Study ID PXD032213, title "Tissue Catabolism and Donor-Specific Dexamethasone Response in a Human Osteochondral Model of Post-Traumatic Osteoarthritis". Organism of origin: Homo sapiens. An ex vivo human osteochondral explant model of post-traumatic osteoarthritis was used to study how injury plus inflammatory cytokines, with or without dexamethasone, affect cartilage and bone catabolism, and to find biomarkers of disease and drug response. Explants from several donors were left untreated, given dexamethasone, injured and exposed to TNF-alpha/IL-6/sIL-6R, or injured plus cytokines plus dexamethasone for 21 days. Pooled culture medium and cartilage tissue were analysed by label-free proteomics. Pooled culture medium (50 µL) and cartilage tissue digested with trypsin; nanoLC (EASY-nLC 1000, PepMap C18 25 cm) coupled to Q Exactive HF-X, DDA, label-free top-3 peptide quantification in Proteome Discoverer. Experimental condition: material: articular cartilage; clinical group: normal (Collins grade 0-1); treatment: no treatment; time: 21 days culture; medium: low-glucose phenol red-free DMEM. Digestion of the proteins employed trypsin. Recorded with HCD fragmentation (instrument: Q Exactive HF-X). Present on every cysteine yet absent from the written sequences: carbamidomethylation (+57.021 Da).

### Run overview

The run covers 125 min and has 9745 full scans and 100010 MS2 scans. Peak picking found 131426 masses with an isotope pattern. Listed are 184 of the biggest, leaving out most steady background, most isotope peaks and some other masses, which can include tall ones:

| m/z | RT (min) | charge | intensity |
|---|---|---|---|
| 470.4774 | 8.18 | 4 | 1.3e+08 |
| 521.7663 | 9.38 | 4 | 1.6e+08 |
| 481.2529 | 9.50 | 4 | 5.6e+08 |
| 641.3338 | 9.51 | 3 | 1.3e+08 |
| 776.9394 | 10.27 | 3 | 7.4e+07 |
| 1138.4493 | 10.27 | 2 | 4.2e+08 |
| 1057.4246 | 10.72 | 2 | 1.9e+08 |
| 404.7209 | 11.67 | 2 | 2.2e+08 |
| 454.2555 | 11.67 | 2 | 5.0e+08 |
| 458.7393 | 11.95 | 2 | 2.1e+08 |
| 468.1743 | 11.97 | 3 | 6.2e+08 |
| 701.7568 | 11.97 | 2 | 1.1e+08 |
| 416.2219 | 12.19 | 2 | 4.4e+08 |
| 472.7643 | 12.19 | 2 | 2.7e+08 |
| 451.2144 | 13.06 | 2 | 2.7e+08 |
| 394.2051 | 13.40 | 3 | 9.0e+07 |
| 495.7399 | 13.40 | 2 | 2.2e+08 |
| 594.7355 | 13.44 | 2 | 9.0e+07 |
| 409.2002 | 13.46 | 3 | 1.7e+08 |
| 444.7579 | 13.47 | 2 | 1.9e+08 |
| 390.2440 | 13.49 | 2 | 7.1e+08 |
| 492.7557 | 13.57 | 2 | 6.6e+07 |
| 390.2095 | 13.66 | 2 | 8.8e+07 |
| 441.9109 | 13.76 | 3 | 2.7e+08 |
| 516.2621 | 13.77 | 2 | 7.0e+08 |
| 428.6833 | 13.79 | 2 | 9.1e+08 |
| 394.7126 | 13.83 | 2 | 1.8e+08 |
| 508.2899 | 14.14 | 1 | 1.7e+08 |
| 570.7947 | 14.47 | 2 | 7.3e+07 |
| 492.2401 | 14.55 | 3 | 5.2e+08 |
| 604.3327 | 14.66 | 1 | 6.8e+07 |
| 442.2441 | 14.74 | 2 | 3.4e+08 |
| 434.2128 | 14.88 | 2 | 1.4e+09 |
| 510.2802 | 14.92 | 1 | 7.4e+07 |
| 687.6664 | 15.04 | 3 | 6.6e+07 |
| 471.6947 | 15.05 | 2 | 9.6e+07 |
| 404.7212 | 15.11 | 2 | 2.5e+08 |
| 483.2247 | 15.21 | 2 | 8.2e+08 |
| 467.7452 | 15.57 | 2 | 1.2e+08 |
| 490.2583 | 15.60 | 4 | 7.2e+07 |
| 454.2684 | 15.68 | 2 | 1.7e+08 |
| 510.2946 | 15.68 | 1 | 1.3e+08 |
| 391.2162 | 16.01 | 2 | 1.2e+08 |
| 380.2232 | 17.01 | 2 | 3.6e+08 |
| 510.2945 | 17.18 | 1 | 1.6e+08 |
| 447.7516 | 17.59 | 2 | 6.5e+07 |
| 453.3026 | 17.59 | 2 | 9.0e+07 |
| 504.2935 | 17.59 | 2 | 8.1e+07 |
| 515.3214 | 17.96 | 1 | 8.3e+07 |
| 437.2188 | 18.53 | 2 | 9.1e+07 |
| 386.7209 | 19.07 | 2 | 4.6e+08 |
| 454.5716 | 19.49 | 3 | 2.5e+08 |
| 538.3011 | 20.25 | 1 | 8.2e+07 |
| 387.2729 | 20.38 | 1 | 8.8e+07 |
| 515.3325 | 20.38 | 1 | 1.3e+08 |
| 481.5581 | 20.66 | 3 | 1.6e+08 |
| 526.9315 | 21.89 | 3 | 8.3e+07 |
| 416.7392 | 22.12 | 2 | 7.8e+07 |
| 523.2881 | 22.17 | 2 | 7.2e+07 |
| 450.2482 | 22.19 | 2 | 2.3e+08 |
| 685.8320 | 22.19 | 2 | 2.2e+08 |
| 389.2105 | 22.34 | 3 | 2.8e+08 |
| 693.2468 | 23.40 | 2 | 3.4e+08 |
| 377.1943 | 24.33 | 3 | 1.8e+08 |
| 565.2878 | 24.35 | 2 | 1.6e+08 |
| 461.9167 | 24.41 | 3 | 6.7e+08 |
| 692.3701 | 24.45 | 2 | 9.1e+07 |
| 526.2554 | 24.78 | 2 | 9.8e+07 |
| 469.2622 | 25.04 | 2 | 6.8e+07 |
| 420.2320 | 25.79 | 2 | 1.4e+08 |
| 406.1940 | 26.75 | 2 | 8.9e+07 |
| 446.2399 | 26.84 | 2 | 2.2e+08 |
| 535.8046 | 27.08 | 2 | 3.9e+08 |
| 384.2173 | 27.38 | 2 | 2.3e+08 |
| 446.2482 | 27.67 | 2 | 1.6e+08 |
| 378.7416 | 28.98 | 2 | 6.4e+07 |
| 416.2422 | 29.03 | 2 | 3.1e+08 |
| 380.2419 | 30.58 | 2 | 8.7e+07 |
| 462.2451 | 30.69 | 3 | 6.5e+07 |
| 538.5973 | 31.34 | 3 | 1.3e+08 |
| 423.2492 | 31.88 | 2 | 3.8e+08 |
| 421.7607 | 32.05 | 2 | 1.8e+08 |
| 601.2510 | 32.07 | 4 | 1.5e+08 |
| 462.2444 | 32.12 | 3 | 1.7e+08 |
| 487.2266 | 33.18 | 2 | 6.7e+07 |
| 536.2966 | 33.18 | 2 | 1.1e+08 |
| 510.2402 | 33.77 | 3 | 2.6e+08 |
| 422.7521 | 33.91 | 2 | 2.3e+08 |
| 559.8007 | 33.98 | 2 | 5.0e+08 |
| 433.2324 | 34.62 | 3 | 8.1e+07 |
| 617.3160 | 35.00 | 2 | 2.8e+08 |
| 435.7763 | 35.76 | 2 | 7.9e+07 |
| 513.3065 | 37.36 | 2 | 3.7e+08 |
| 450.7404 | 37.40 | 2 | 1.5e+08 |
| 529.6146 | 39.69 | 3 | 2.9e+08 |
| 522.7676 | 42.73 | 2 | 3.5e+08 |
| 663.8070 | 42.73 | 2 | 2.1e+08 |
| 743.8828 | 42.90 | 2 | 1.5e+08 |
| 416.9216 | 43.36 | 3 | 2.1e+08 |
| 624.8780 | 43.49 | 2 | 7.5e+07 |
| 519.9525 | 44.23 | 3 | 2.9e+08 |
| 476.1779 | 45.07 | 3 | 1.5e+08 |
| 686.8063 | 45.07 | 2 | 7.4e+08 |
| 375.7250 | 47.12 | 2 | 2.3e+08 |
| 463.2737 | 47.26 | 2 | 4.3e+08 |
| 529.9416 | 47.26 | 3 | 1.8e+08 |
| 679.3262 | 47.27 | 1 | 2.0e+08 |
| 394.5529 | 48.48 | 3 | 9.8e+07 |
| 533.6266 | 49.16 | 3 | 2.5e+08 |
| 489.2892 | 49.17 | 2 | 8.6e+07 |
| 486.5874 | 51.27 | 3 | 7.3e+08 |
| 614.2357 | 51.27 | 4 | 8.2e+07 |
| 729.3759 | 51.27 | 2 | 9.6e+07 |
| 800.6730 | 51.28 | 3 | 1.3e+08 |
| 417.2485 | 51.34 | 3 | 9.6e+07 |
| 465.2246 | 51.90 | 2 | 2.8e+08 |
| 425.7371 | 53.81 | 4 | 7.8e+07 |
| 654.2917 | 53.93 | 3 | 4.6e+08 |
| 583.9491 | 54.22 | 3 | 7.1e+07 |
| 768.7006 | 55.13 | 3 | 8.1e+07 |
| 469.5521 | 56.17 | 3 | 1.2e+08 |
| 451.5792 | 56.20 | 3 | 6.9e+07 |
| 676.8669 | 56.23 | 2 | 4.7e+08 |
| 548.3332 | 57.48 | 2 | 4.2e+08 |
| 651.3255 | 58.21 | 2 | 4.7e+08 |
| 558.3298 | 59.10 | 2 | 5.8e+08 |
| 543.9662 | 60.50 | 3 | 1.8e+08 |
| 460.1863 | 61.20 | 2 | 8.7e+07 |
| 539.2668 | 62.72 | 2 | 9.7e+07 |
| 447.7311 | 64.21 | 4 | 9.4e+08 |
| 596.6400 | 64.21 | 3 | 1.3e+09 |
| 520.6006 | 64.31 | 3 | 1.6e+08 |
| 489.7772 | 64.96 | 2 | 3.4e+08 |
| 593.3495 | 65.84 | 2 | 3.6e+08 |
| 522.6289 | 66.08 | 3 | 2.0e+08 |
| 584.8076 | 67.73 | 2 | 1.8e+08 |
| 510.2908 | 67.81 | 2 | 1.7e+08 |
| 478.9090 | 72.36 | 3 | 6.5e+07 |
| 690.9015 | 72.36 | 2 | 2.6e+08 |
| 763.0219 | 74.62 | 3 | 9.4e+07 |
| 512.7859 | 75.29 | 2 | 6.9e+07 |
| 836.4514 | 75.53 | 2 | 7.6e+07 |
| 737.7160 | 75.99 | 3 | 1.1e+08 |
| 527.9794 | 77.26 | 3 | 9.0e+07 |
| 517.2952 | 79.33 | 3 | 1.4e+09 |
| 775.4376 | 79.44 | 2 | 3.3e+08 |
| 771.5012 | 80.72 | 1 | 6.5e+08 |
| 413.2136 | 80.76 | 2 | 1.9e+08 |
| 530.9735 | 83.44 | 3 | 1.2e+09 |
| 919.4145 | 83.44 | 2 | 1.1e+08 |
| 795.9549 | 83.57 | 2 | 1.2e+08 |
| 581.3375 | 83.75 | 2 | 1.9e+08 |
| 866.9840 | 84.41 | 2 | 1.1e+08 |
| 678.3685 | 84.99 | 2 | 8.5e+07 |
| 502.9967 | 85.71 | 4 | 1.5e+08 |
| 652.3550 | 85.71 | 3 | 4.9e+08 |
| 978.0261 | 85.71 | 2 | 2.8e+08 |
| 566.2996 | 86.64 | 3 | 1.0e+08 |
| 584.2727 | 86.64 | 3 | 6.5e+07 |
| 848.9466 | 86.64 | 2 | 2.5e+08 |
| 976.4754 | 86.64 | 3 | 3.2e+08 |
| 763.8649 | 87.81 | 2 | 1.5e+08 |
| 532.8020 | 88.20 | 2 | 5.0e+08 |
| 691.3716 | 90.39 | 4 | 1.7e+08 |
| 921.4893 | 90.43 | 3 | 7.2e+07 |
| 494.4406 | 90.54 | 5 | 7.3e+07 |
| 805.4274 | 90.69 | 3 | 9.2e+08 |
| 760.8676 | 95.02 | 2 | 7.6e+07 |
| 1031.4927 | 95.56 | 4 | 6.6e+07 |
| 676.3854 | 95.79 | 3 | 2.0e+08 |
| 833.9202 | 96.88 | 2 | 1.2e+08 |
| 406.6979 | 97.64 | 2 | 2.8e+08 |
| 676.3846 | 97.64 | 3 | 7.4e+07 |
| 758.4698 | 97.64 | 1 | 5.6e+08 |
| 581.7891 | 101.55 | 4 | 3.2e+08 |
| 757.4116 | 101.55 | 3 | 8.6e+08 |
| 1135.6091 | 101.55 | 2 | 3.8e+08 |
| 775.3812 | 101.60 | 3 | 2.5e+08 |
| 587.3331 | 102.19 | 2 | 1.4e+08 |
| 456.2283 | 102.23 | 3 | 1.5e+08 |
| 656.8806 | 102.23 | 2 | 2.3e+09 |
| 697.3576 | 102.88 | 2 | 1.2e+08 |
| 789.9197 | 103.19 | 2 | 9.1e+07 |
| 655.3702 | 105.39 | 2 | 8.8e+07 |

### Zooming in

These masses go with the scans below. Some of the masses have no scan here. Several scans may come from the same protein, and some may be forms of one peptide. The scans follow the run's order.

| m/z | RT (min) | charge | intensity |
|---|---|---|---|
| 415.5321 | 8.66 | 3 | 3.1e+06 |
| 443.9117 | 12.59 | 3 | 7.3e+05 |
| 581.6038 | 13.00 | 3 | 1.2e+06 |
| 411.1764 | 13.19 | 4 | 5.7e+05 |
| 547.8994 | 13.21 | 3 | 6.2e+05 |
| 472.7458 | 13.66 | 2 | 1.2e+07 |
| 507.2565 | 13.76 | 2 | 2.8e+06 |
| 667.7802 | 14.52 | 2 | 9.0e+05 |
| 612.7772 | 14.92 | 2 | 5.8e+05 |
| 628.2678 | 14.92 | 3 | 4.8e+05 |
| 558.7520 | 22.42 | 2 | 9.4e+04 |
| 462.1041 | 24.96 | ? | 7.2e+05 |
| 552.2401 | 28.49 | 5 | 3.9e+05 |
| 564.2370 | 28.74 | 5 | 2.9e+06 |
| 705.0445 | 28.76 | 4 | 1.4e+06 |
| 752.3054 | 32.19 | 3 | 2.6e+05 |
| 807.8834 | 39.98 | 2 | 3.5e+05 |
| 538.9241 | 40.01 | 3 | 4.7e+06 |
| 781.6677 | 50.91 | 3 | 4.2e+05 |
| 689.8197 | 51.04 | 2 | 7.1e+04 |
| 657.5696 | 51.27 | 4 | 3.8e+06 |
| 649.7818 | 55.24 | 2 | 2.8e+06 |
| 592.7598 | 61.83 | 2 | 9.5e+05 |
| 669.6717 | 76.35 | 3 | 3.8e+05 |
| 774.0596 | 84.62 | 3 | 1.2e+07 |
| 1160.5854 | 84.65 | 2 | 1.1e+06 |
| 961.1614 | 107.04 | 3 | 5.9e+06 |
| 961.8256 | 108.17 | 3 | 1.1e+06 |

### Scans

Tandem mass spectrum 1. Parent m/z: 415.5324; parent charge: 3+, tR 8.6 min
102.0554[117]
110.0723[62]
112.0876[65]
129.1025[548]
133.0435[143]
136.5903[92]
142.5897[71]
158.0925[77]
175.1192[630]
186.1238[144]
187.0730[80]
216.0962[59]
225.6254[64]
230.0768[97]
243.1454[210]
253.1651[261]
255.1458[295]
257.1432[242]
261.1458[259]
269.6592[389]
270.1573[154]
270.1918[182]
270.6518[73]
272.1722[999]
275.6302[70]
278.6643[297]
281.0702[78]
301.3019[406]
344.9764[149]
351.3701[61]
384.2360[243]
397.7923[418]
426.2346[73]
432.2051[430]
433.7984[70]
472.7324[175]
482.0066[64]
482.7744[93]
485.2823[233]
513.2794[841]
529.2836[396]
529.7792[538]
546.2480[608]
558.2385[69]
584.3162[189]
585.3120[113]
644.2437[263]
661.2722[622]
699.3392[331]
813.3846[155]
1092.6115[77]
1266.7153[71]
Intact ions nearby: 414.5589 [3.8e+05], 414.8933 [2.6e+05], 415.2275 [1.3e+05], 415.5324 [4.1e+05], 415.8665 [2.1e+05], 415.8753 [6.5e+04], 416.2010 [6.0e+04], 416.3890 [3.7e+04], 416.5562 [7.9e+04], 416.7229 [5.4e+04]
Explained peaks: 175.12: y1 +R | 272.17: y2 +P | 136.59: y2(2+) | 432.21: y3 +C | 546.25: y4 +N | 661.27: y5 +D | 270.19: b2 +IR | 384.24: b3 +N | 513.28: b4 +Q[+0.9840] | 257.14: b4(2+) | 584.32: b5 +A | 699.34: b6 +D | 813.38: b7 +N | 158.09: y1-17 | 255.15: y2-17 | 644.24: y5-17 | 253.17: b2-17 | 485.28: a4 | 187.07: AD internal | 230.08: DN internal | 112.09: R-17 immonium | 133.04: C(cam) immonium
Peptide call: IRNQ[+0.9840]ADNCPR (likely) or IRN[+0.9840]QADNCPR (long shot)
Same sequence; the site is what is uncertain.
Protein: Cartilage oligomeric matrix protein (COMP, P49747)

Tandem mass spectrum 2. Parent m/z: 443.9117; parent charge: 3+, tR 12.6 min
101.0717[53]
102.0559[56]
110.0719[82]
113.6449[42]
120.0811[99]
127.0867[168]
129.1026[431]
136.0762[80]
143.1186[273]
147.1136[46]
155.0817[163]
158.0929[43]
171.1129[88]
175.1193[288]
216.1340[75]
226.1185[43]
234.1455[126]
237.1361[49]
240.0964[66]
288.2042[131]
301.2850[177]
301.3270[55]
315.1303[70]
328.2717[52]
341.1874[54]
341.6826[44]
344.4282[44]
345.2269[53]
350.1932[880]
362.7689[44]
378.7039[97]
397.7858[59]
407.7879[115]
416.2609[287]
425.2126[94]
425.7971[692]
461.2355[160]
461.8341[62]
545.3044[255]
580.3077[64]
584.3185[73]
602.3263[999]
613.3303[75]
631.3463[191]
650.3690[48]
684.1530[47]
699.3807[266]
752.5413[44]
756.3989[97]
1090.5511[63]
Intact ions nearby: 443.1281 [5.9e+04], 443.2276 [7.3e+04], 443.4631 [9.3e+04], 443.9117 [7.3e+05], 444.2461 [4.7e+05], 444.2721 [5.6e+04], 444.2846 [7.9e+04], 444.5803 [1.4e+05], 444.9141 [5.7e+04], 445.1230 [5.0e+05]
Explained peaks: 175.12: y1 +R | 288.20: y2 +L | 416.26: y3 +Q | 545.30: y4 +E | 602.33: y5 +G | 699.38: y6 +P | 350.19: y6(2+) | 756.40: y7 +G | 378.70: y7(2+) | 580.31: y11(2+) | 171.11: b2 +AV | 631.35: b7 | 158.09: y1-17 | 584.32: y5-18 | 341.19: y6-18(2+) | 341.68: y6-17(2+) | 613.33: b7-18 | 143.12: a2 | 127.09: GP-28 internal | 155.08: GP internal | 216.13: KS internal | 315.13: GEQ internal | 101.07: Q immonium | 102.06: E immonium
Peptide call: AVKSSTGPGEQLR (near certain)
Protein: Cartilage oligomeric matrix protein (COMP, P49747)

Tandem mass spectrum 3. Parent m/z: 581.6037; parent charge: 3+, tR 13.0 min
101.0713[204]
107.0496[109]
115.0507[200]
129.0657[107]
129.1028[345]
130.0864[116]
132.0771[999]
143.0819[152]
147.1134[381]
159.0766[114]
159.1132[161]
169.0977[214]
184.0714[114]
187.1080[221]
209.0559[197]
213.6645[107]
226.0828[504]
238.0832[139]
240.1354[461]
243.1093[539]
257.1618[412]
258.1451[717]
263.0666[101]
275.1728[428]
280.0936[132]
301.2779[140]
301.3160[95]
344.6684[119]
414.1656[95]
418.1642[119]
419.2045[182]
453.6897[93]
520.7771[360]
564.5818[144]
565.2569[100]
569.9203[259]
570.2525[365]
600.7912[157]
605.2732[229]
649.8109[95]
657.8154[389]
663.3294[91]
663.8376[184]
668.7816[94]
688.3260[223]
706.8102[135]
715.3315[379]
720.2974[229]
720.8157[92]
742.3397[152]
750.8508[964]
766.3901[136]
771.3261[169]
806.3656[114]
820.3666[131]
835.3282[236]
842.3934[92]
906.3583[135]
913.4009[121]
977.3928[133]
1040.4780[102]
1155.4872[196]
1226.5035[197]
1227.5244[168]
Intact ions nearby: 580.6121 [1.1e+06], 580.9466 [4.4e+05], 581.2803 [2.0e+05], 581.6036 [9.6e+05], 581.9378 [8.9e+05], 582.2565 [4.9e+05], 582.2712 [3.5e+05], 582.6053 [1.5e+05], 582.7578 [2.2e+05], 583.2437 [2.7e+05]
Explained peaks: 147.11: y1 +K | 275.17: y2 +Q | 688.33: y6 | 344.67: y6(2+) | 520.78: y9(2+) +PRV | 600.79: y10(2+) +C | 657.82: y11(2+) +N | 715.33: y12(2+) +D | 750.85: y13(2+) +A | 243.11: b2 +NQ | 129.10: y1-18 | 130.09: y1-17 | 257.16: y2-18 | 258.15: y2-17 | 706.81: y12-17(2+) | 742.34: y13-17(2+) | 806.37: y14-17(2+) | 226.08: b2-17 | 668.78: b12-17(2+) | 414.17: PNSD internal | 101.07: Q immonium
Peptide call: NQADNCPRVPNSDQK (near certain)
Protein: Cartilage oligomeric matrix protein (COMP, P49747)

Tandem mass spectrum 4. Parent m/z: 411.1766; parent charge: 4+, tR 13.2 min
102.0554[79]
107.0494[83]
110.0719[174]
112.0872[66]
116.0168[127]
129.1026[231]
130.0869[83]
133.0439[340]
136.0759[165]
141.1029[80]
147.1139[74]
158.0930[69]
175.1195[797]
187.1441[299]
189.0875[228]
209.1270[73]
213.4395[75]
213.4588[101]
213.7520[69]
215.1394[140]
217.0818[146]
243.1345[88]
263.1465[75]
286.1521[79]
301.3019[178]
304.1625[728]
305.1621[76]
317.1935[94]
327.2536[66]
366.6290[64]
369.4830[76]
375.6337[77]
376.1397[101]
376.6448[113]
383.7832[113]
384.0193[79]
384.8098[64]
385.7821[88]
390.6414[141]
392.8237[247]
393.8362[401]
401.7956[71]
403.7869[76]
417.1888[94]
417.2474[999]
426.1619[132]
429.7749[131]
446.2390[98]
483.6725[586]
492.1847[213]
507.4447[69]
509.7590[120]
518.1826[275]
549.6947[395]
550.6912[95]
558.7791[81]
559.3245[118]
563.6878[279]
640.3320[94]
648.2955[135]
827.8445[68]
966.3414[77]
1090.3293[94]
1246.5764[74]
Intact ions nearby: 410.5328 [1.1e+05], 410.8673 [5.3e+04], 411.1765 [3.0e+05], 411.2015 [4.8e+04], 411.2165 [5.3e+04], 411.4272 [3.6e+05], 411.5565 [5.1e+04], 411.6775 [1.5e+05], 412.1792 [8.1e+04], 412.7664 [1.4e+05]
Explained peaks: 175.12: y1 +R | 304.16: y2 +E | 417.25: y3 +L | 209.13: y3(2+) | 217.08: b2 +SE | 390.64: b6(2+) | 426.16: b7(2+) +A | 966.34: b8 +D | 483.67: b8(2+) | 563.69: b9(2+) +C | 158.09: y1-17 | 286.15: y2-18 | 189.09: a2 | 215.14: LE-28 internal | 243.13: LE internal | 102.06: E immonium | 110.07: H immonium | 112.09: R-17 immonium | 133.04: C(cam) immonium
Peptide call: SECHEHADCVLER (near certain)
Protein: Cartilage oligomeric matrix protein (COMP, P49747)

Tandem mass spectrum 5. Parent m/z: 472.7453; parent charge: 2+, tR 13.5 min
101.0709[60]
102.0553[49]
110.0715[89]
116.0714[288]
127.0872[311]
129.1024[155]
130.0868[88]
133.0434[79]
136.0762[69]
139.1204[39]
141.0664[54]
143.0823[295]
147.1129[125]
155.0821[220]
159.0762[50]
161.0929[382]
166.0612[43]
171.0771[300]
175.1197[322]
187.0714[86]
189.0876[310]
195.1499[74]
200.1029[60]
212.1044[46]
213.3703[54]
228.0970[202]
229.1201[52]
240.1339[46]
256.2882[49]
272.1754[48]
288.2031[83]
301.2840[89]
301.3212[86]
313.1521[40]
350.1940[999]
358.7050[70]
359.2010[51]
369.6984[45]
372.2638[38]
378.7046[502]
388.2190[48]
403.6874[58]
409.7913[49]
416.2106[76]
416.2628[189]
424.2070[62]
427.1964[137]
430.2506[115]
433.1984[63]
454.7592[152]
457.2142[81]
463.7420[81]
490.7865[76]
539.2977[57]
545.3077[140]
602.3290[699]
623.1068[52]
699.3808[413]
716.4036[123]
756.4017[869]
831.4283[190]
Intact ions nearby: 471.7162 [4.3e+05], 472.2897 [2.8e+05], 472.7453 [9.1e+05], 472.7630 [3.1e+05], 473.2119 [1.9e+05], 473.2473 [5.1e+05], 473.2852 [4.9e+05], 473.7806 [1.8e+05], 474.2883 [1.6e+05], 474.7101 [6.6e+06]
Compared with scan 2, the neutral mass is about 385.24 Da lighter. Recurring here: that scan's y2, y3, y4, y5, y6, y6(2+), y7 and y7(2+).
Explained peaks: 175.12: y1 +R | 288.20: y2 +L | 416.26: y3 +Q | 545.31: y4 +E | 602.33: y5 +G | 699.38: y6 +P | 350.19: y6(2+) | 756.40: y7 +G | 378.70: y7(2+) | 189.09: b2 +ST | 369.70: y7-18(2+) | 171.08: b2-18 | 228.10: b3-18 | 161.09: a2 | 463.74: p-18(2+) | 127.09: GP-28 internal | 141.07: TG-18 internal | 155.08: GP internal | 159.08: TG internal | 187.07: GE internal | 212.10: GPG internal | 313.15: TGPG internal | 101.07: Q immonium | 102.06: E immonium
Peptide call: STGPGEQLR (near certain)
Protein: Cartilage oligomeric matrix protein (COMP, P49747)

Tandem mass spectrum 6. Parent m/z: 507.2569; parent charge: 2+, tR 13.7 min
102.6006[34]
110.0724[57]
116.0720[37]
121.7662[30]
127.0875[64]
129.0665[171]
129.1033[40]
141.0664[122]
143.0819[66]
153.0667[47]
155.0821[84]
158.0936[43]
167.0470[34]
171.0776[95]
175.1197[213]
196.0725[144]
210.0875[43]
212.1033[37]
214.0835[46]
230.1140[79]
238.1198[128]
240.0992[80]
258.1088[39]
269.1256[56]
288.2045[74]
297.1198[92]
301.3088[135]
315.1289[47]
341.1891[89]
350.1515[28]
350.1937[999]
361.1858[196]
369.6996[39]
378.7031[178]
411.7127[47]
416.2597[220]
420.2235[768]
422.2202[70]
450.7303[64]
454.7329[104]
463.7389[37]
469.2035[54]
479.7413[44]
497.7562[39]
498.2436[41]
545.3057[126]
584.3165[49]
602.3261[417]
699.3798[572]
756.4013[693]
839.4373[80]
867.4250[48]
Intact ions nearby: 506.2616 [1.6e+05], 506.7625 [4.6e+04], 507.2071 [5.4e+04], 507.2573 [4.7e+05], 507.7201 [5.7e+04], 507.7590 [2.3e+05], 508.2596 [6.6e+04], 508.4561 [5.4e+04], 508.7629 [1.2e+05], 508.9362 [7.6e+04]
Relative to scan 5, the neutral mass is about 69.02 Da heavier. The peaks in common include scan 5's y2, y3, y4, y5, y6, y6(2+), y7 and y7(2+). Moved by the same mass: scan 5's b2 to 258.11 (b3 here).
Explained peaks: 175.12: y1 +R | 288.20: y2 +L | 416.26: y3 +Q | 545.31: y4 +E | 602.33: y5 +G | 699.38: y6 +P | 350.19: y6(2+) | 756.40: y7 +G | 378.70: y7(2+) | 839.44: y8 +T[-18.0106] | 420.22: y8(2+) | 463.74: y9(2+) +S | 258.11: b3 +SST[-18.0106] | 315.13: b4 +G | 469.20: b6 +PG | 158.09: y1-17 | 584.32: y5-18 | 341.19: y6-18(2+) | 369.70: y7-18(2+) | 411.71: y8-17(2+) | 454.73: y9-18(2+) | 240.10: b3-18 | 297.12: b4-18 | 230.11: a3 | 127.09: GP-28 internal | 141.07: T[-18.0106]G internal | 143.08: ST[-18.0106]-28 internal | 153.07: ST[-18.0106]-18 internal | 155.08: GP internal | 171.08: ST[-18.0106] internal | 212.10: GPG internal | 238.12: T[-18.0106]GP internal
Peptide call: SST[-18.0106]GPGEQLR (very likely)
Protein: Cartilage oligomeric matrix protein (COMP, P49747)

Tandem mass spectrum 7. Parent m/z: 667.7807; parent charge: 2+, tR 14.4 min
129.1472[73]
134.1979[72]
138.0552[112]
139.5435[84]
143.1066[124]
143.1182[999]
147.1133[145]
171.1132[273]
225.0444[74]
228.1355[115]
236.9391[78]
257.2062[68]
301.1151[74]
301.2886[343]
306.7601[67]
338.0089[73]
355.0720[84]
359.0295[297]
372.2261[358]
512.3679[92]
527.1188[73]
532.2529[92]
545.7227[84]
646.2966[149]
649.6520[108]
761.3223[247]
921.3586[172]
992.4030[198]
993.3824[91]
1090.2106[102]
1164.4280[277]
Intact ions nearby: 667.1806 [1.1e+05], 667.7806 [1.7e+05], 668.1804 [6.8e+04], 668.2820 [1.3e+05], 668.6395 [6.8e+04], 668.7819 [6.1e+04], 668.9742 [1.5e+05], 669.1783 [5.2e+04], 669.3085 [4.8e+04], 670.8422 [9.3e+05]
Explained peaks: 147.11: y1 +K | 372.23: y3 +PQ | 532.25: y4 +C | 646.30: y5 +N | 761.32: y6 +D | 921.36: y7 +C | 992.40: y8 +A | 1164.43: y10 +GD | 171.11: b2 +GI | 228.14: b3 +G | 143.12: a2
Peptide call: GIGDACDNCPQK (near certain)
Protein: Cartilage oligomeric matrix protein (COMP, P49747)

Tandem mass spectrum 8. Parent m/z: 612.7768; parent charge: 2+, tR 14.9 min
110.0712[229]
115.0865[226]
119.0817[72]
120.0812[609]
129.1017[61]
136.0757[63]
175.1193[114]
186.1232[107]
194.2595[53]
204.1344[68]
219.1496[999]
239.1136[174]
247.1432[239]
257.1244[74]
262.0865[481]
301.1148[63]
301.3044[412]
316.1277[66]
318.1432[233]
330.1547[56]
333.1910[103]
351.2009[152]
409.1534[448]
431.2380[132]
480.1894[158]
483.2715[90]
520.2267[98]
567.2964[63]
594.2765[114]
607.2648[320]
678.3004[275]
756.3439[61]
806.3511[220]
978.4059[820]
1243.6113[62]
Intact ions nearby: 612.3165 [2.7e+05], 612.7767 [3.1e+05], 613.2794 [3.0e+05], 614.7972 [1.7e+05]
Explained peaks: 175.12: y1 +R | 520.23: y4 +GCQ | 607.26: y5 +S | 678.30: y6 +A | 806.35: y7 +Q | 978.41: y9 +GD | 247.14: b2 +FV | 219.15: a2 | 301.11: GDQ internal | 120.08: F immonium
Peptide call: FVGDQASGCQR (near certain)
Protein: Cartilage oligomeric matrix protein (COMP, P49747)

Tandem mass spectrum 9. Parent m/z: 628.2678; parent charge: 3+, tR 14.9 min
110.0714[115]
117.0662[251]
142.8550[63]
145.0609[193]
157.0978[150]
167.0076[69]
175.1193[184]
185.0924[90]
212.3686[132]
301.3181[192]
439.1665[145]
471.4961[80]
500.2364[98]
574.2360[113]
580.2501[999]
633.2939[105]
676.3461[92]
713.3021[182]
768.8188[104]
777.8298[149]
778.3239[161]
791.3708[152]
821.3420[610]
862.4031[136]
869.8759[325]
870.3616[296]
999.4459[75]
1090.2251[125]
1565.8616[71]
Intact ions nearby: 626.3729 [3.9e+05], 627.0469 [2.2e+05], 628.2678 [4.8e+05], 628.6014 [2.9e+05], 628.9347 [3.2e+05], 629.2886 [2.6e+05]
Explained peaks: 175.12: y1 +R | 676.35: y5 | 791.37: y6 +D | 862.40: y7 +A | 500.24: y8(2+) +H | 633.29: y10(2+) +HE | 713.30: y11(2+) +C | 777.83: y12(2+) +E | 821.34: y13(2+) +S | 869.88: y14(2+) +P | 580.25: y14(3+) | 145.06: b2 +GS | 768.82: y12-18(2+) | 117.07: a2 | 157.10: SP-28 internal | 185.09: SP internal | 110.07: H immonium
Peptide call: GSPSECHEHADCVLER (near certain)
Protein: Cartilage oligomeric matrix protein (COMP, P49747)

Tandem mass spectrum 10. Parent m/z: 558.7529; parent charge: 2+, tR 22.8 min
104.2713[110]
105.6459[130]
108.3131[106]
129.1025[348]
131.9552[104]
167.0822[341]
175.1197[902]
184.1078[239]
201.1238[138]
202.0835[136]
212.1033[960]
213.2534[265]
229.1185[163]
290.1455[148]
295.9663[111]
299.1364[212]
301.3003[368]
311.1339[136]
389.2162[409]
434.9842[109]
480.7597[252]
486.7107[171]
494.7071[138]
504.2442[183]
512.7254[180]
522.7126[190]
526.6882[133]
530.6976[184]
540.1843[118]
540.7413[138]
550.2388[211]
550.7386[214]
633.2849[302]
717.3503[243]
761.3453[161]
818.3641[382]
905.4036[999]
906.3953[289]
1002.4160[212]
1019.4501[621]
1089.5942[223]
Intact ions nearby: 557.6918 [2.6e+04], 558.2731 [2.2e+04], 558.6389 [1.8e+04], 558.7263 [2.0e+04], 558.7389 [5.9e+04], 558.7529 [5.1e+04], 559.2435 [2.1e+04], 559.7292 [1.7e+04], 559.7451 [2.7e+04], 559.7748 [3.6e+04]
Explained peaks: 175.12: y1 +R | 290.15: y2 +D | 389.22: y3 +V | 504.24: y4 +D | 633.28: y5 +E | 761.35: y6 +Q | 818.36: y7 +G | 905.40: y8 +S | 1019.45: y9 +N | 212.10: b2 +PN | 299.14: b3 +S | 1002.42: y9-17 | 184.11: a2 | 550.24: p-17(2+) | 202.08: NS internal | 550.74: p-17(2+)+i
Peptide call: PNSGQEDVDR (near certain)
Protein: Cartilage oligomeric matrix protein (COMP, P49747)

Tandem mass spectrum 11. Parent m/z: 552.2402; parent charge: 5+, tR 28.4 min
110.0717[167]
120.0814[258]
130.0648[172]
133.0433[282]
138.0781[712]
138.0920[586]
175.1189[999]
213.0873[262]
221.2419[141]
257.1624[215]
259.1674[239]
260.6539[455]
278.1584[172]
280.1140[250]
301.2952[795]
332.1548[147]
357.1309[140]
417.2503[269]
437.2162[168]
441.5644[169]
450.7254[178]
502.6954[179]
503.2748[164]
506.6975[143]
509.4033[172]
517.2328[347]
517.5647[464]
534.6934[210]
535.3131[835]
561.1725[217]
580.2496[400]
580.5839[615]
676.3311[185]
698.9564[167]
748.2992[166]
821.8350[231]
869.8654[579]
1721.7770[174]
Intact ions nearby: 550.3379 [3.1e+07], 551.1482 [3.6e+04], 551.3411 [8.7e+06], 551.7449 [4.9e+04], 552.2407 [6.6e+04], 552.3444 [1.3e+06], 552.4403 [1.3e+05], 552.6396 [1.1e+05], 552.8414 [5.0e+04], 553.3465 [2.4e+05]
Against scan 9, this peptide measures about 874.38 Da heavier. The peaks in common include that scan's y1, y14(2+) and y14(3+).
Explained peaks: 175.12: y1 +R | 417.25: y3 +LE | 869.87: y14(2+) | 580.25: y14(3+) | 698.96: y18(3+) | 503.27: b4 | 332.15: b5(2+) +C | 110.07: H immonium | 120.08: F immonium | 133.04: C(cam) immonium | 580.58: y14(3+)+i
Peptide call: AQRFCPDGSPSECHEHADCVLER (toss-up)
Protein: Cartilage oligomeric matrix protein (COMP, P49747), if the peptide is right

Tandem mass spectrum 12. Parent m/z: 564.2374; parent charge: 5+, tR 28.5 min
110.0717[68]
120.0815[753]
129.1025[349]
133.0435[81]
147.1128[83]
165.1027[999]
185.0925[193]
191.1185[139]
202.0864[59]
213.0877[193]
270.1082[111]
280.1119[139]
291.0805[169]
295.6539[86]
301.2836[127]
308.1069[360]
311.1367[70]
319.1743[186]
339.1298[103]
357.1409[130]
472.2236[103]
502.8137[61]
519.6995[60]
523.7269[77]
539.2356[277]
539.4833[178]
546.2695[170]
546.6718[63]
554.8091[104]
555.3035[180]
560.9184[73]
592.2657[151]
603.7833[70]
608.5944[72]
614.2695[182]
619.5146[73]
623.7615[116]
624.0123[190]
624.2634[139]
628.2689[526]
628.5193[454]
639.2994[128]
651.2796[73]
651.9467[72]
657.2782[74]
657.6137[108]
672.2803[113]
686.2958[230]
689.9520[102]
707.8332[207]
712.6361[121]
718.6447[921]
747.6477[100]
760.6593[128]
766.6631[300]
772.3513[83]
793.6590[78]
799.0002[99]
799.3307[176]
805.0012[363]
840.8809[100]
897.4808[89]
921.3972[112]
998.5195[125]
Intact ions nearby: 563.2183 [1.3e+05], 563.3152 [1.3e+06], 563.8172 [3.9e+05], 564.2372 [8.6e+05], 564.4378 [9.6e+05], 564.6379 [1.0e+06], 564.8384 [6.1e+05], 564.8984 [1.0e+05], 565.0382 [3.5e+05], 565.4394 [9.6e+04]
Explained peaks: 319.17: y3 +GSR | 295.65: y5(2+) +RD | 546.27: y9(2+) | 603.78: y10(2+) +D | 639.30: y11(2+) +A | 707.83: y12(2+) +H | 472.22: y12(3+) | 772.35: y13(2+) +E | 840.88: y14(2+) +H | 560.92: y14(3+) | 614.27: y15(3+) +C | 657.28: y16(3+) +E | 686.30: y17(3+) +S | 718.64: y18(3+) +P | 747.65: y19(3+) +S | 766.66: y20(3+) +G | 805.00: y21(3+) +D | 502.81: y22(5+) +P | 308.11: b2 +FC | 280.11: a2 | 185.09: SP internal | 213.09: PD internal | 270.11: PDG internal | 357.14: PDGS internal | 110.07: H immonium | 120.08: F immonium | 133.04: C(cam) immonium | 657.61: y16(3+)+i
Peptide call: FCPDGSPSECHEHADCVLERDGSR (near certain)
Protein: Cartilage oligomeric matrix protein (COMP, P49747)

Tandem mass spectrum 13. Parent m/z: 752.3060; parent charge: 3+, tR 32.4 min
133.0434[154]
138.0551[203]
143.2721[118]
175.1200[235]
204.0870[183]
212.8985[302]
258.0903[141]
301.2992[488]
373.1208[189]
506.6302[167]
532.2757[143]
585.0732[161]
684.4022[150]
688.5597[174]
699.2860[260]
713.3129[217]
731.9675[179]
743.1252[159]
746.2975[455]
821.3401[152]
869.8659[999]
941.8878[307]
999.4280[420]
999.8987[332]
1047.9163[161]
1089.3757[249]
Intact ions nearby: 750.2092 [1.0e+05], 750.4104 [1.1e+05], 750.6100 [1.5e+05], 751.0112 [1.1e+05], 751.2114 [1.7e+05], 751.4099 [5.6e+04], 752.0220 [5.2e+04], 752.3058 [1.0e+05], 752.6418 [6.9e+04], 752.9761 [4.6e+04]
Relative to scan 9, the neutral mass is about 372.11 Da heavier. Shared peaks include scan 9's y1, y11(2+), y13(2+) and y14(2+).
Explained peaks: 175.12: y1 +R | 713.31: y11(2+) | 821.34: y13(2+) +SE | 869.87: y14(2+) +P | 941.89: y16(2+) +GS | 1047.92: y18(2+) +PD | 258.09: b2 +CP | 373.12: b3 +D | 133.04: a1 | 746.30: p-18(3+)
Peptide call: CPDGSPSECHEHADCVLER (very likely)
Protein: Cartilage oligomeric matrix protein (COMP, P49747)

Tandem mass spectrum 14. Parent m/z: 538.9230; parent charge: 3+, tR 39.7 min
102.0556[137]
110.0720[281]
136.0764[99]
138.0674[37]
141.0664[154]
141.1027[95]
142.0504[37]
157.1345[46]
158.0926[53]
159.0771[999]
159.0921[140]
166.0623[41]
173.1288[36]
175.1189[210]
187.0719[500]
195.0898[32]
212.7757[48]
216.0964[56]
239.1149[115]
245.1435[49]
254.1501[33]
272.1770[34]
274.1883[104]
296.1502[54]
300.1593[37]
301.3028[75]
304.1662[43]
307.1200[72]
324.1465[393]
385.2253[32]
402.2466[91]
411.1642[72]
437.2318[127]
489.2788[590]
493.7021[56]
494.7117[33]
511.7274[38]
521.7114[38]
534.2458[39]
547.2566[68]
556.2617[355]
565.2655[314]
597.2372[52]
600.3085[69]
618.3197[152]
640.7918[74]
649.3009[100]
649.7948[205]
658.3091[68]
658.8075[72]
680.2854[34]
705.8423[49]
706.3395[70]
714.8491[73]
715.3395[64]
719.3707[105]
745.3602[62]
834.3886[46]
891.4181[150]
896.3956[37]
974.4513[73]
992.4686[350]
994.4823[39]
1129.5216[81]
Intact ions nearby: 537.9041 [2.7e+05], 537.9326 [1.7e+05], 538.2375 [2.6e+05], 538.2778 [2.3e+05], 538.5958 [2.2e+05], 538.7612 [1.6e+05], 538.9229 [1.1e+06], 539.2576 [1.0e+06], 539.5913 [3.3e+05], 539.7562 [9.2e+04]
Explained peaks: 175.12: y1 +R | 274.19: y2 +V | 402.25: y3 +Q | 489.28: y4 +S | 245.14: y4(2+) | 618.32: y5 +E | 719.37: y6 +T | 891.42: y8 +GD | 992.47: y9 +T | 1129.52: y10 +H | 565.27: y10(2+) | 658.31: y11(2+) +W | 714.85: y12(2+) +L | 187.07: b2 +N[+0.9840]A | 300.16: b3 +L | 896.40: b8 | 158.09: y1-17 | 600.31: y5-18 | 974.45: y9-18 | 556.26: y10-18(2+) | 649.30: y11-18(2+) | 649.79: y11-17(2+) | 705.84: y12-18(2+) | 706.34: b6-18 | 159.08: a2 | 216.10: SQ internal | 239.11: HT internal | 296.15: WH-28 internal | 324.15: WH internal | 411.16: HTGD internal | 437.23: LWH internal | 102.06: E immonium | 110.07: H immonium | 159.09: W immonium | 658.81: y11(2+)+i
Peptide call: N[+0.9840]ALWHTGDTESQVR (near certain)
Protein: Cartilage oligomeric matrix protein (COMP, P49747)

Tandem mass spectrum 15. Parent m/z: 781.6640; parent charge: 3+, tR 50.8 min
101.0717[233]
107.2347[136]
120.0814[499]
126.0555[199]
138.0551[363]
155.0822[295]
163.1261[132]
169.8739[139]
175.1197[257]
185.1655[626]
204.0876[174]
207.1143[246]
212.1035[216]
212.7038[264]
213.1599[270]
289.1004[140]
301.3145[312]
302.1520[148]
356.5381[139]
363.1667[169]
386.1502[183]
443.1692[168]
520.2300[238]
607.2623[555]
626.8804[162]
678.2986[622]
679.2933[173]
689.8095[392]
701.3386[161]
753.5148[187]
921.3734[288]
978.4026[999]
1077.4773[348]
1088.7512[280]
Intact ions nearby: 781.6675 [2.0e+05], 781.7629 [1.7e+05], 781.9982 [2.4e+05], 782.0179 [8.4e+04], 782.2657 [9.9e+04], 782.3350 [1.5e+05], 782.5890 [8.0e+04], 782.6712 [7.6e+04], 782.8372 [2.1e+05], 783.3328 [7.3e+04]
Against scan 8, the neutral mass is about 1118.43 Da heavier. Shared peaks include that scan's y1, y4, y5, y6 and y9.
Explained peaks: 175.12: y1 +R | 520.23: y4 +GCQ | 607.26: y5 +S | 678.30: y6 +A | 921.37: y8 +DQ | 978.40: y9 +G | 1077.48: y10 +V | 689.81: y13(2+) +PGF | 363.17: b3 +SFQ | 207.11: a2 | 155.08: GP internal | 302.15: PGF internal | 386.15: PCQ internal | 443.17: QCGP internal | 101.07: Q immonium | 120.08: F immonium
Peptide call: SFQCGPCQPGFVGDQASGCQR (very likely)
Protein: Cartilage oligomeric matrix protein (COMP, P49747)

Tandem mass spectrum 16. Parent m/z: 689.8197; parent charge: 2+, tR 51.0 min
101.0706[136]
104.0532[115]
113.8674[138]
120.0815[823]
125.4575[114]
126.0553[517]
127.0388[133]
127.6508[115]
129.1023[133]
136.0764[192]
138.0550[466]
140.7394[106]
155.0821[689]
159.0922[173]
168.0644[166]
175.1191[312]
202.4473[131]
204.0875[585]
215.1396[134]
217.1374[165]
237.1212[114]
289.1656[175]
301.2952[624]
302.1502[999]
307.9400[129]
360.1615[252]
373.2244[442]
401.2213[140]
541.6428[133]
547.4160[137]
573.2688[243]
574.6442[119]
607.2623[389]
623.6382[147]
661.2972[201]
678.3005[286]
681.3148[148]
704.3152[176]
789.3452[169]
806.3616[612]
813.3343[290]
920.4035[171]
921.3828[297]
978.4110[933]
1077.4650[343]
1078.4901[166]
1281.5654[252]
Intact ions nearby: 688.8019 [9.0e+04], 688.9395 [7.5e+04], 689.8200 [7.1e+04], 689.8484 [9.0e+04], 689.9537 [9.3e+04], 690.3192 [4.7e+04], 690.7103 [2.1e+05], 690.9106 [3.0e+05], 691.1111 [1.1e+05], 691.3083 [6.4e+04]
Against scan 8, this peptide measures about 154.09 Da heavier. Shared peaks include scan 8's y1, y5, y6, y7 and y9. Moved by the same mass: that scan's b2 to 401.22 (b4 here).
Explained peaks: 175.12: y1 +R | 607.26: y5 | 678.30: y6 +A | 806.36: y7 +Q | 921.38: y8 +D | 978.41: y9 +G | 1077.47: y10 +V | 1281.57: y12 +GF | 155.08: b2 +PG | 302.15: b3 +F | 401.22: b4 +V | 573.27: b6 +GD | 373.22: a4 | 101.07: Q immonium | 120.08: F immonium
Peptide call: PGFVGDQASGCQR (near certain)
Protein: Cartilage oligomeric matrix protein (COMP, P49747)

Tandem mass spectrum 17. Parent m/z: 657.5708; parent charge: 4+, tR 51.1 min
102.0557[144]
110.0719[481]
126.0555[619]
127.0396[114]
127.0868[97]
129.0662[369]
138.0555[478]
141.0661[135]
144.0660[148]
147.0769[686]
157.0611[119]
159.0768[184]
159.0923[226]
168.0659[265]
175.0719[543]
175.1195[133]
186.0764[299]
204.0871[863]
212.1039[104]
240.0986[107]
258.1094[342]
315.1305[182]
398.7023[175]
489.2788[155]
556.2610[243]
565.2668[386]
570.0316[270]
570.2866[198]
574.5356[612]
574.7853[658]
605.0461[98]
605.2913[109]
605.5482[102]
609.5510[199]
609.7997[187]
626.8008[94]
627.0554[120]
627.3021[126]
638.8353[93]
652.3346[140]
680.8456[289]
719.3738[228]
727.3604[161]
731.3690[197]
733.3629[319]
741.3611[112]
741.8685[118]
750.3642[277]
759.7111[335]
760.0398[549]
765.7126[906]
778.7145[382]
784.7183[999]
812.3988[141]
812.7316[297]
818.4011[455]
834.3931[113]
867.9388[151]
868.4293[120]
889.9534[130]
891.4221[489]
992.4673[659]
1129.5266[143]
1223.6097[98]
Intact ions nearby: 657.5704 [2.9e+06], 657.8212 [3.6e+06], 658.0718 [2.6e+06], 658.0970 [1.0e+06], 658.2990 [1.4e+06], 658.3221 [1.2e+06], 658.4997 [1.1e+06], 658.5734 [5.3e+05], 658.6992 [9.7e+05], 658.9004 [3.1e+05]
Compared with scan 14, the neutral mass is about 1012.51 Da heavier. Recurring here: scan 14's y1, y4, y6, y8, y9, y10 and y10(2+).
Explained peaks: 175.12: y1 +R | 489.28: y4 +SQV | 719.37: y6 +TE | 834.39: y7 +D | 891.42: y8 +G | 992.47: y9 +T | 1129.53: y10 +H | 565.27: y10(2+) | 750.36: y13(2+) +ALW | 733.36: y19(3+) | 765.71: y20(3+) +P | 784.72: y21(3+) +G | 175.07: b2 +SS | 818.40: b15(2+) | 157.06: b2-18 | 258.11: b3-18 | 315.13: b4-18 | 556.26: b11-17(2+) | 741.36: b14-17(2+) | 147.08: a2 | 141.07: TG-18 internal | 159.08: TG internal | 212.10: GPG internal | 102.06: E immonium | 110.07: H immonium | 159.09: W immonium | 741.87: b14-17(2+)+i
Peptide call: SSTGPGEQLRN[+0.9840]ALWHTGDTESQVR (likely) or SSTGPGEQ[+0.9840]LRNALWHTGDTESQVR (long shot)
Same sequence; the site is what is uncertain.
Protein: Cartilage oligomeric matrix protein (COMP, P49747)

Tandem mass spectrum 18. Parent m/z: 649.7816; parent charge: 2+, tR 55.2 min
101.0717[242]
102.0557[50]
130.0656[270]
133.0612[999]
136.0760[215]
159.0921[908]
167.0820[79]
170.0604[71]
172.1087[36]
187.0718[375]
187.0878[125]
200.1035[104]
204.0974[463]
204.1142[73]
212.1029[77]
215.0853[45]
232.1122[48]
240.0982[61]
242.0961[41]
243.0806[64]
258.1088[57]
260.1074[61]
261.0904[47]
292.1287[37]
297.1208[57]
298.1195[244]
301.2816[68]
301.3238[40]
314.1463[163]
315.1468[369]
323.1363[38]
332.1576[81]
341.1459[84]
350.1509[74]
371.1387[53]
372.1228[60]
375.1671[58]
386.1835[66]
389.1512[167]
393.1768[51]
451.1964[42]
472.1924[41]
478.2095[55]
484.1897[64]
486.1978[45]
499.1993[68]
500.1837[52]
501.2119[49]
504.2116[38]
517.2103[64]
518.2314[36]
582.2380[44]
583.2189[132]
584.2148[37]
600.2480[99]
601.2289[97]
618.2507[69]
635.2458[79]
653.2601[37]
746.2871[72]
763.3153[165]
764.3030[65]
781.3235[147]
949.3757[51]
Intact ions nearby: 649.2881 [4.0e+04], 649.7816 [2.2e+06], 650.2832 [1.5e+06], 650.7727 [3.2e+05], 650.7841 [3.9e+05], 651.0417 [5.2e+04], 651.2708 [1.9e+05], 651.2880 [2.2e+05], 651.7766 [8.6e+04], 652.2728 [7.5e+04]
Explained peaks: 133.06: y1 +N | 204.10: y2 +A | 332.16: y3 +Q | 518.23: y4 +W | 260.11: b2 +QM | 389.15: b3 +E | 517.21: b4 +Q | 618.25: b5 +T | 781.32: b6 +Y | 187.07: y2-17 | 314.15: y3-18 | 501.21: y4-17 | 242.10: b2-18 | 243.08: b2-17 | 371.14: b3-18 | 372.12: b3-17 | 499.20: b4-18 | 500.18: b4-17 | 600.25: b5-18 | 601.23: b5-17 | 763.32: b6-18 | 764.30: b6-17 | 101.07: a1 | 232.11: a2 | 172.11: QA-28 internal | 200.10: QA internal | 240.10: EQ-18 internal | 258.11: EQ internal | 261.09: ME internal | 315.15: WQ internal | 350.15: YW internal | 375.17: QTY-18 internal | 386.18: WQA internal | 393.18: QTY internal | 451.20: TYW internal | 478.21: YWQ internal | 102.06: E immonium | 136.08: Y immonium | 159.09: W immonium
Peptide call: QMEQTYWQAN (near certain)
Protein: Cartilage oligomeric matrix protein (COMP, P49747)

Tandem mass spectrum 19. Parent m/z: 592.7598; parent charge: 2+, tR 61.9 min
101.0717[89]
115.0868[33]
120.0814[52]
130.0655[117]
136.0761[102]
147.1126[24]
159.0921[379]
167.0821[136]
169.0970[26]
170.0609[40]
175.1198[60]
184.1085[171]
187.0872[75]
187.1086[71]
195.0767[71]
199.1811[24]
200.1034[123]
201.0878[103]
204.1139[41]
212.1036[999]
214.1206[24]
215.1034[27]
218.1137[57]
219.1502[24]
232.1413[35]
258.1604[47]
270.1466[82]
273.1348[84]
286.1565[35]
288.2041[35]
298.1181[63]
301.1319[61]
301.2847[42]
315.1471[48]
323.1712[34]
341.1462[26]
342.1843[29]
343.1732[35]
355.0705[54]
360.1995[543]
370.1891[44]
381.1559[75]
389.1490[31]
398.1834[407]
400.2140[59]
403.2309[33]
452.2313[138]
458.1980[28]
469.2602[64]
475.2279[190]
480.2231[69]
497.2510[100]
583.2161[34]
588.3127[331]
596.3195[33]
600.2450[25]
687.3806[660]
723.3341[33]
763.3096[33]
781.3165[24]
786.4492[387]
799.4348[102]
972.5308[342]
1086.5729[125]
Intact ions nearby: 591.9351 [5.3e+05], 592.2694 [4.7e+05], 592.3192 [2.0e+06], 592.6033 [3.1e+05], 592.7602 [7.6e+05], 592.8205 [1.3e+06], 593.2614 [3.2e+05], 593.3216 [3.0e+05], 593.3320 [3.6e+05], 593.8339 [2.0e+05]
Explained peaks: 218.11: y2 +QA | 389.15: b3 +QME | 781.32: b6 +QTY | 200.10: y2-18 | 201.09: y2-17 | 600.25: b5-18 | 763.31: b6-18 | 101.07: a1 | 136.08: Y immonium | 159.09: W immonium
Peptide call: QMEQTYWQA (toss-up)
Protein: Cartilage oligomeric matrix protein (COMP, P49747), if the peptide is right

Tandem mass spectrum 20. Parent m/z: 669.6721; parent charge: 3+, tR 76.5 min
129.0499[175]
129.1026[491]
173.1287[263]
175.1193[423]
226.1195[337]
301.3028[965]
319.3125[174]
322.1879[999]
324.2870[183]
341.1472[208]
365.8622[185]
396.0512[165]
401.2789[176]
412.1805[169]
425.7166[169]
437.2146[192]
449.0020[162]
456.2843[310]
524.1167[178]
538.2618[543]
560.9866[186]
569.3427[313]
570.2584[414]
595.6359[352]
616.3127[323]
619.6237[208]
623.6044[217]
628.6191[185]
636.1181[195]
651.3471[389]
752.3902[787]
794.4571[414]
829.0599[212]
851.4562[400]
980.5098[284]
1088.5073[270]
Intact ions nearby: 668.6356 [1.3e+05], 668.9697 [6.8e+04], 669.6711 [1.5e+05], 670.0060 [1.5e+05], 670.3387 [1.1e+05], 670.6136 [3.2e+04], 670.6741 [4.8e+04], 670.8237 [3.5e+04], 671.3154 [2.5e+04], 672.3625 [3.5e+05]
Explained peaks: 175.12: y1 +R | 322.19: y2 +F | 437.21: y3 +D | 538.26: y4 +T | 651.35: y5 +L | 752.39: y6 +T | 851.46: y7 +V | 980.51: y8 +E | 456.28: b4 | 616.31: b5 +C | 570.26: b10-17(2+) | 341.15: PEN internal | 412.18: PENA internal
Peptide call: KIDVCPENAEVTLTDFR (near certain)
Protein: Cartilage oligomeric matrix protein (COMP, P49747)

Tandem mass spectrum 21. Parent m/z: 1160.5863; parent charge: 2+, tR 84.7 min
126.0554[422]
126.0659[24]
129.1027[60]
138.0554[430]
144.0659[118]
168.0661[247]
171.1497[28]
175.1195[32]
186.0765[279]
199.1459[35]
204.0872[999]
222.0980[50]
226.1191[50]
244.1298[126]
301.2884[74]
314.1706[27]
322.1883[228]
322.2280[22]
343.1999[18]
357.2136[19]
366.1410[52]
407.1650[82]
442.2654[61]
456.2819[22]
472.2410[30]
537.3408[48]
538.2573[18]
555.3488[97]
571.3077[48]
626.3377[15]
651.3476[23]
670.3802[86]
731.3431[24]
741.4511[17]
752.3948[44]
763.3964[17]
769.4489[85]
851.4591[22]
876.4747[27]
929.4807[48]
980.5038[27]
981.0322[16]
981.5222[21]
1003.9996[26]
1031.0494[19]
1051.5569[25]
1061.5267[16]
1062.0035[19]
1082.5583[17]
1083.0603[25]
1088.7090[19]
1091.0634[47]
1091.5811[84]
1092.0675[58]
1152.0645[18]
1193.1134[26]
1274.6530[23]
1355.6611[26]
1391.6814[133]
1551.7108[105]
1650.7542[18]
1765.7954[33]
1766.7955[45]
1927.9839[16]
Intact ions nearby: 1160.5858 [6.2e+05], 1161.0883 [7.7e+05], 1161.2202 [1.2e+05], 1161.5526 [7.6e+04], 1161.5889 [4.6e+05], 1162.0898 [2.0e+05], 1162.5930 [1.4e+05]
Compared with scan 20, the neutral mass is about 313.16 Da heavier. The peaks in common include that scan's y1, y2, y4, y5, y6, y7 and y8. Moved by the same mass: scan 20's b4 to 769.45 (b7 here), b5 to 929.48 (b8 here).
Explained peaks: 175.12: y1 +R | 322.19: y2 +F | 538.26: y4 +TD | 651.35: y5 +L | 752.39: y6 +T | 851.46: y7 +V | 980.50: y8 +E | 1051.56: y9 +A | 1391.68: y12 +PEN | 1551.71: y13 +C | 1650.75: y14 +V | 1765.80: y15 +D | 1004.00: y17(2+) +KI | 1061.53: y18(2+) +D | 199.15: b2 +VV | 314.17: b3 +D | 442.27: b4 +K | 555.35: b5 +I | 670.38: b6 +D | 769.45: b7 +V | 929.48: b8 +C | 537.34: b5-18 | 171.15: a2 | 741.45: a7 | 1152.06: p-17(2+) | 343.20: VDK internal | 357.21: DKI internal | 456.28: VDKI internal | 472.24: DKID internal | 1766.80: y15+i
Peptide call: VVDKIDVCPENAEVTLTDFR (near certain)
Protein: Cartilage oligomeric matrix protein (COMP, P49747)

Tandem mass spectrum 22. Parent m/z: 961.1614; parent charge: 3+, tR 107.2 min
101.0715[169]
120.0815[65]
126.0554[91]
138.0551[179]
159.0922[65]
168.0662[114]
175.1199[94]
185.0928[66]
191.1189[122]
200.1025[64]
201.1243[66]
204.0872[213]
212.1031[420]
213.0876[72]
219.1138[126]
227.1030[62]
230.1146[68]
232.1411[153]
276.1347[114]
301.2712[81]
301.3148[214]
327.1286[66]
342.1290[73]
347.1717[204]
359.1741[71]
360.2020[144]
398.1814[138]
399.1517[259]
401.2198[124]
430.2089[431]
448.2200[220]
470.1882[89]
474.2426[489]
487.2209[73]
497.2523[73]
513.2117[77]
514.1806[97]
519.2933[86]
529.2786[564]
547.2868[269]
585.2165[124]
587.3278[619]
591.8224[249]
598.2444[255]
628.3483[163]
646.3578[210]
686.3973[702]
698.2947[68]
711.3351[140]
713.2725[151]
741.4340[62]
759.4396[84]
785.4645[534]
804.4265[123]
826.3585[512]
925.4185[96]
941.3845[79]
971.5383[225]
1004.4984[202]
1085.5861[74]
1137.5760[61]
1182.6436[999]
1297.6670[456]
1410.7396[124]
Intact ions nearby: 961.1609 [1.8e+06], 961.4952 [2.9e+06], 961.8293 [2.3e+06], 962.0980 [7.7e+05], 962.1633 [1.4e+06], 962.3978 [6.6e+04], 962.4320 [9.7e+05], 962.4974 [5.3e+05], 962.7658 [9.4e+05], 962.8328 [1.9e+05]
Explained peaks: 175.12: y1 +R | 232.14: y2 +G | 360.20: y3 +Q | 474.24: y4 +N | 587.33: y5 +L | 686.40: y6 +V | 785.46: y7 +V | 1085.59: y9 +NW | 1182.64: y10 +P | 591.82: y10(2+) | 1297.67: y11 +D | 1410.74: y12 +I | 1004.50: y18(2+) | 219.11: b2 +AF | 347.17: b3 +Q | 448.22: b4 +T | 547.29: b5 +V | 646.36: b6 +V | 759.44: b7 +L | 430.21: b4-18 | 529.28: b5-18 | 628.35: b6-18 | 741.43: b7-18 | 191.12: a2 | 519.29: a5 | 185.09: DP-28 internal | 200.10: AQ internal | 201.12: TV internal | 212.10: PN internal | 213.09: DP internal | 227.10: PE internal | 230.11: QT internal | 276.13: FQ internal | 327.13: DPN internal | 342.13: DPE internal | 398.18: PNW internal | 399.15: DPEG internal | 470.19: PEGDA internal | 497.25: PNWV internal | 513.21: DPNW internal | 598.24: PEGDAQ internal | 101.07: Q immonium | 120.08: F immonium | 159.09: W immonium
Peptide call: AFQTVVLDPEGDAQIDPNWVVLNQGR (near certain)
Protein: Cartilage oligomeric matrix protein (COMP, P49747)

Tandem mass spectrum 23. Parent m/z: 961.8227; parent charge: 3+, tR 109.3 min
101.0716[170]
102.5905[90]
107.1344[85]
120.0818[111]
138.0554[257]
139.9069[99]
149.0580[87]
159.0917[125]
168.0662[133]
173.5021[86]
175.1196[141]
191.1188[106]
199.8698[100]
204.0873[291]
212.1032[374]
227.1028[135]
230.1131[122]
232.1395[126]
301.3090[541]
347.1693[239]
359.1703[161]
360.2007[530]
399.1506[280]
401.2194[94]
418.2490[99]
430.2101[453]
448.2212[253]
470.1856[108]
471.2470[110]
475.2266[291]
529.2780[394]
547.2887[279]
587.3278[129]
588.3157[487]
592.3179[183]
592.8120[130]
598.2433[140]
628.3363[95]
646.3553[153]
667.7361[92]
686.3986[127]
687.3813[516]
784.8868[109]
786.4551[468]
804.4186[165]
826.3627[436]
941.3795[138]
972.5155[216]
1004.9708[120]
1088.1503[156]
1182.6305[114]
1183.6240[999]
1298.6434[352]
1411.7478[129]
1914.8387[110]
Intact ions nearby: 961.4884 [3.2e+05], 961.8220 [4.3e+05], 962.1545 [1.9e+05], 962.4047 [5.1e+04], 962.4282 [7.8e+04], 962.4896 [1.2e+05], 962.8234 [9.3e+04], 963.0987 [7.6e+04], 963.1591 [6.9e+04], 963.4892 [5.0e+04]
Explained peaks: 175.12: y1 +R | 232.14: y2 +G | 360.20: y3 +Q | 475.23: y4 +N[+0.9840] | 588.32: y5 +L | 687.38: y6 +V | 786.46: y7 +V | 972.52: y8 +W | 1183.62: y10 +PN | 592.32: y10(2+) | 1298.64: y11 +D | 1411.75: y12 +I | 1004.97: y18(2+) | 347.17: b3 +AFQ | 448.22: b4 +T | 547.29: b5 +V | 646.36: b6 +V | 430.21: b4-18 | 529.28: b5-18 | 628.34: b6-18 | 191.12: a2 | 212.10: PN internal | 227.10: PE internal | 230.11: QT internal | 399.15: DPEG internal | 470.19: PEGDA internal | 101.07: Q immonium | 120.08: F immonium | 159.09: W immonium
Peptide call: AFQTVVLDPEGDAQIDPNWVVLN[+0.9840]QGR selected as M+1 (very likely)
Protein: Cartilage oligomeric matrix protein (COMP, P49747)

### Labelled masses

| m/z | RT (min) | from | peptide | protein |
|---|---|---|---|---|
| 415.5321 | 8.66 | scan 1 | IRNQ[+0.9840]ADNCPR (site uncertain) | COMP |
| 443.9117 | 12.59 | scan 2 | AVKSSTGPGEQLR | COMP |
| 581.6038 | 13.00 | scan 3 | NQADNCPRVPNSDQK | COMP |
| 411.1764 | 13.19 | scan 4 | SECHEHADCVLER | COMP |
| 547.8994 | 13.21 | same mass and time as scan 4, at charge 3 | SECHEHADCVLER | COMP |
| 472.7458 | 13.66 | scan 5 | STGPGEQLR | COMP |
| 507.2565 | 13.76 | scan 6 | SST[-18.0106]GPGEQLR | COMP |
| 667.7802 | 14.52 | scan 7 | GIGDACDNCPQK | COMP |
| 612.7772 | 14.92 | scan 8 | FVGDQASGCQR | COMP |
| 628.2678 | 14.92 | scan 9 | GSPSECHEHADCVLER | COMP |
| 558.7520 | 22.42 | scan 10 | PNSGQEDVDR | COMP |
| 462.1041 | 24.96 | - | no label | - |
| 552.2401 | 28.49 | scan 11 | AQRFCPDGSPSECHEHADCVLER (uncertain) | COMP, if the peptide is right |
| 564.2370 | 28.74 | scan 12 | FCPDGSPSECHEHADCVLERDGSR | COMP |
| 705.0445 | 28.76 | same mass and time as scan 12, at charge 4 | FCPDGSPSECHEHADCVLERDGSR | COMP |
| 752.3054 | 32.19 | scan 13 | CPDGSPSECHEHADCVLER | COMP |
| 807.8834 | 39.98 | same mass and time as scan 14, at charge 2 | N[+0.9840]ALWHTGDTESQVR | COMP |
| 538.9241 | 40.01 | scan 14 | N[+0.9840]ALWHTGDTESQVR | COMP |
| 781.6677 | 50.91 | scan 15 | SFQCGPCQPGFVGDQASGCQR | COMP |
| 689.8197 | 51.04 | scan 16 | PGFVGDQASGCQR | COMP |
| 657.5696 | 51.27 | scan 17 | SSTGPGEQLRN[+0.9840]ALWHTGDTESQVR (site uncertain) | COMP |
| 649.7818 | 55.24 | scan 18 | QMEQTYWQAN | COMP |
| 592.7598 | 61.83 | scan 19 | QMEQTYWQA (only a guess) | COMP, if the peptide is right |
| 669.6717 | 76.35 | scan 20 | KIDVCPENAEVTLTDFR | COMP |
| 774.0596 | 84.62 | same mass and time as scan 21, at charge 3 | VVDKIDVCPENAEVTLTDFR | COMP |
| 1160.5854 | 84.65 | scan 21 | VVDKIDVCPENAEVTLTDFR | COMP |
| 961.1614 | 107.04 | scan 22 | AFQTVVLDPEGDAQIDPNWVVLNQGR | COMP |
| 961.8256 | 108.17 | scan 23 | AFQTVVLDPEGDAQIDPNWVVLN[+0.9840]QGR selected as M+1 | COMP |

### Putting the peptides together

- Scans 1, 2, 3, 4, 5, 6, 7, 8, 9, 10, 12, 13, 14, 15, 16, 17, 18, 20, 21, 22 and 23: 20 peptides of Cartilage oligomeric matrix protein (COMP, P49747). These scans cover residues 203-223, 228-251, 296-305, 380-396, 402-413, 513-558, 616-625 and 639-665 of its 757 residues. Scans 11 and 19 may belong here too.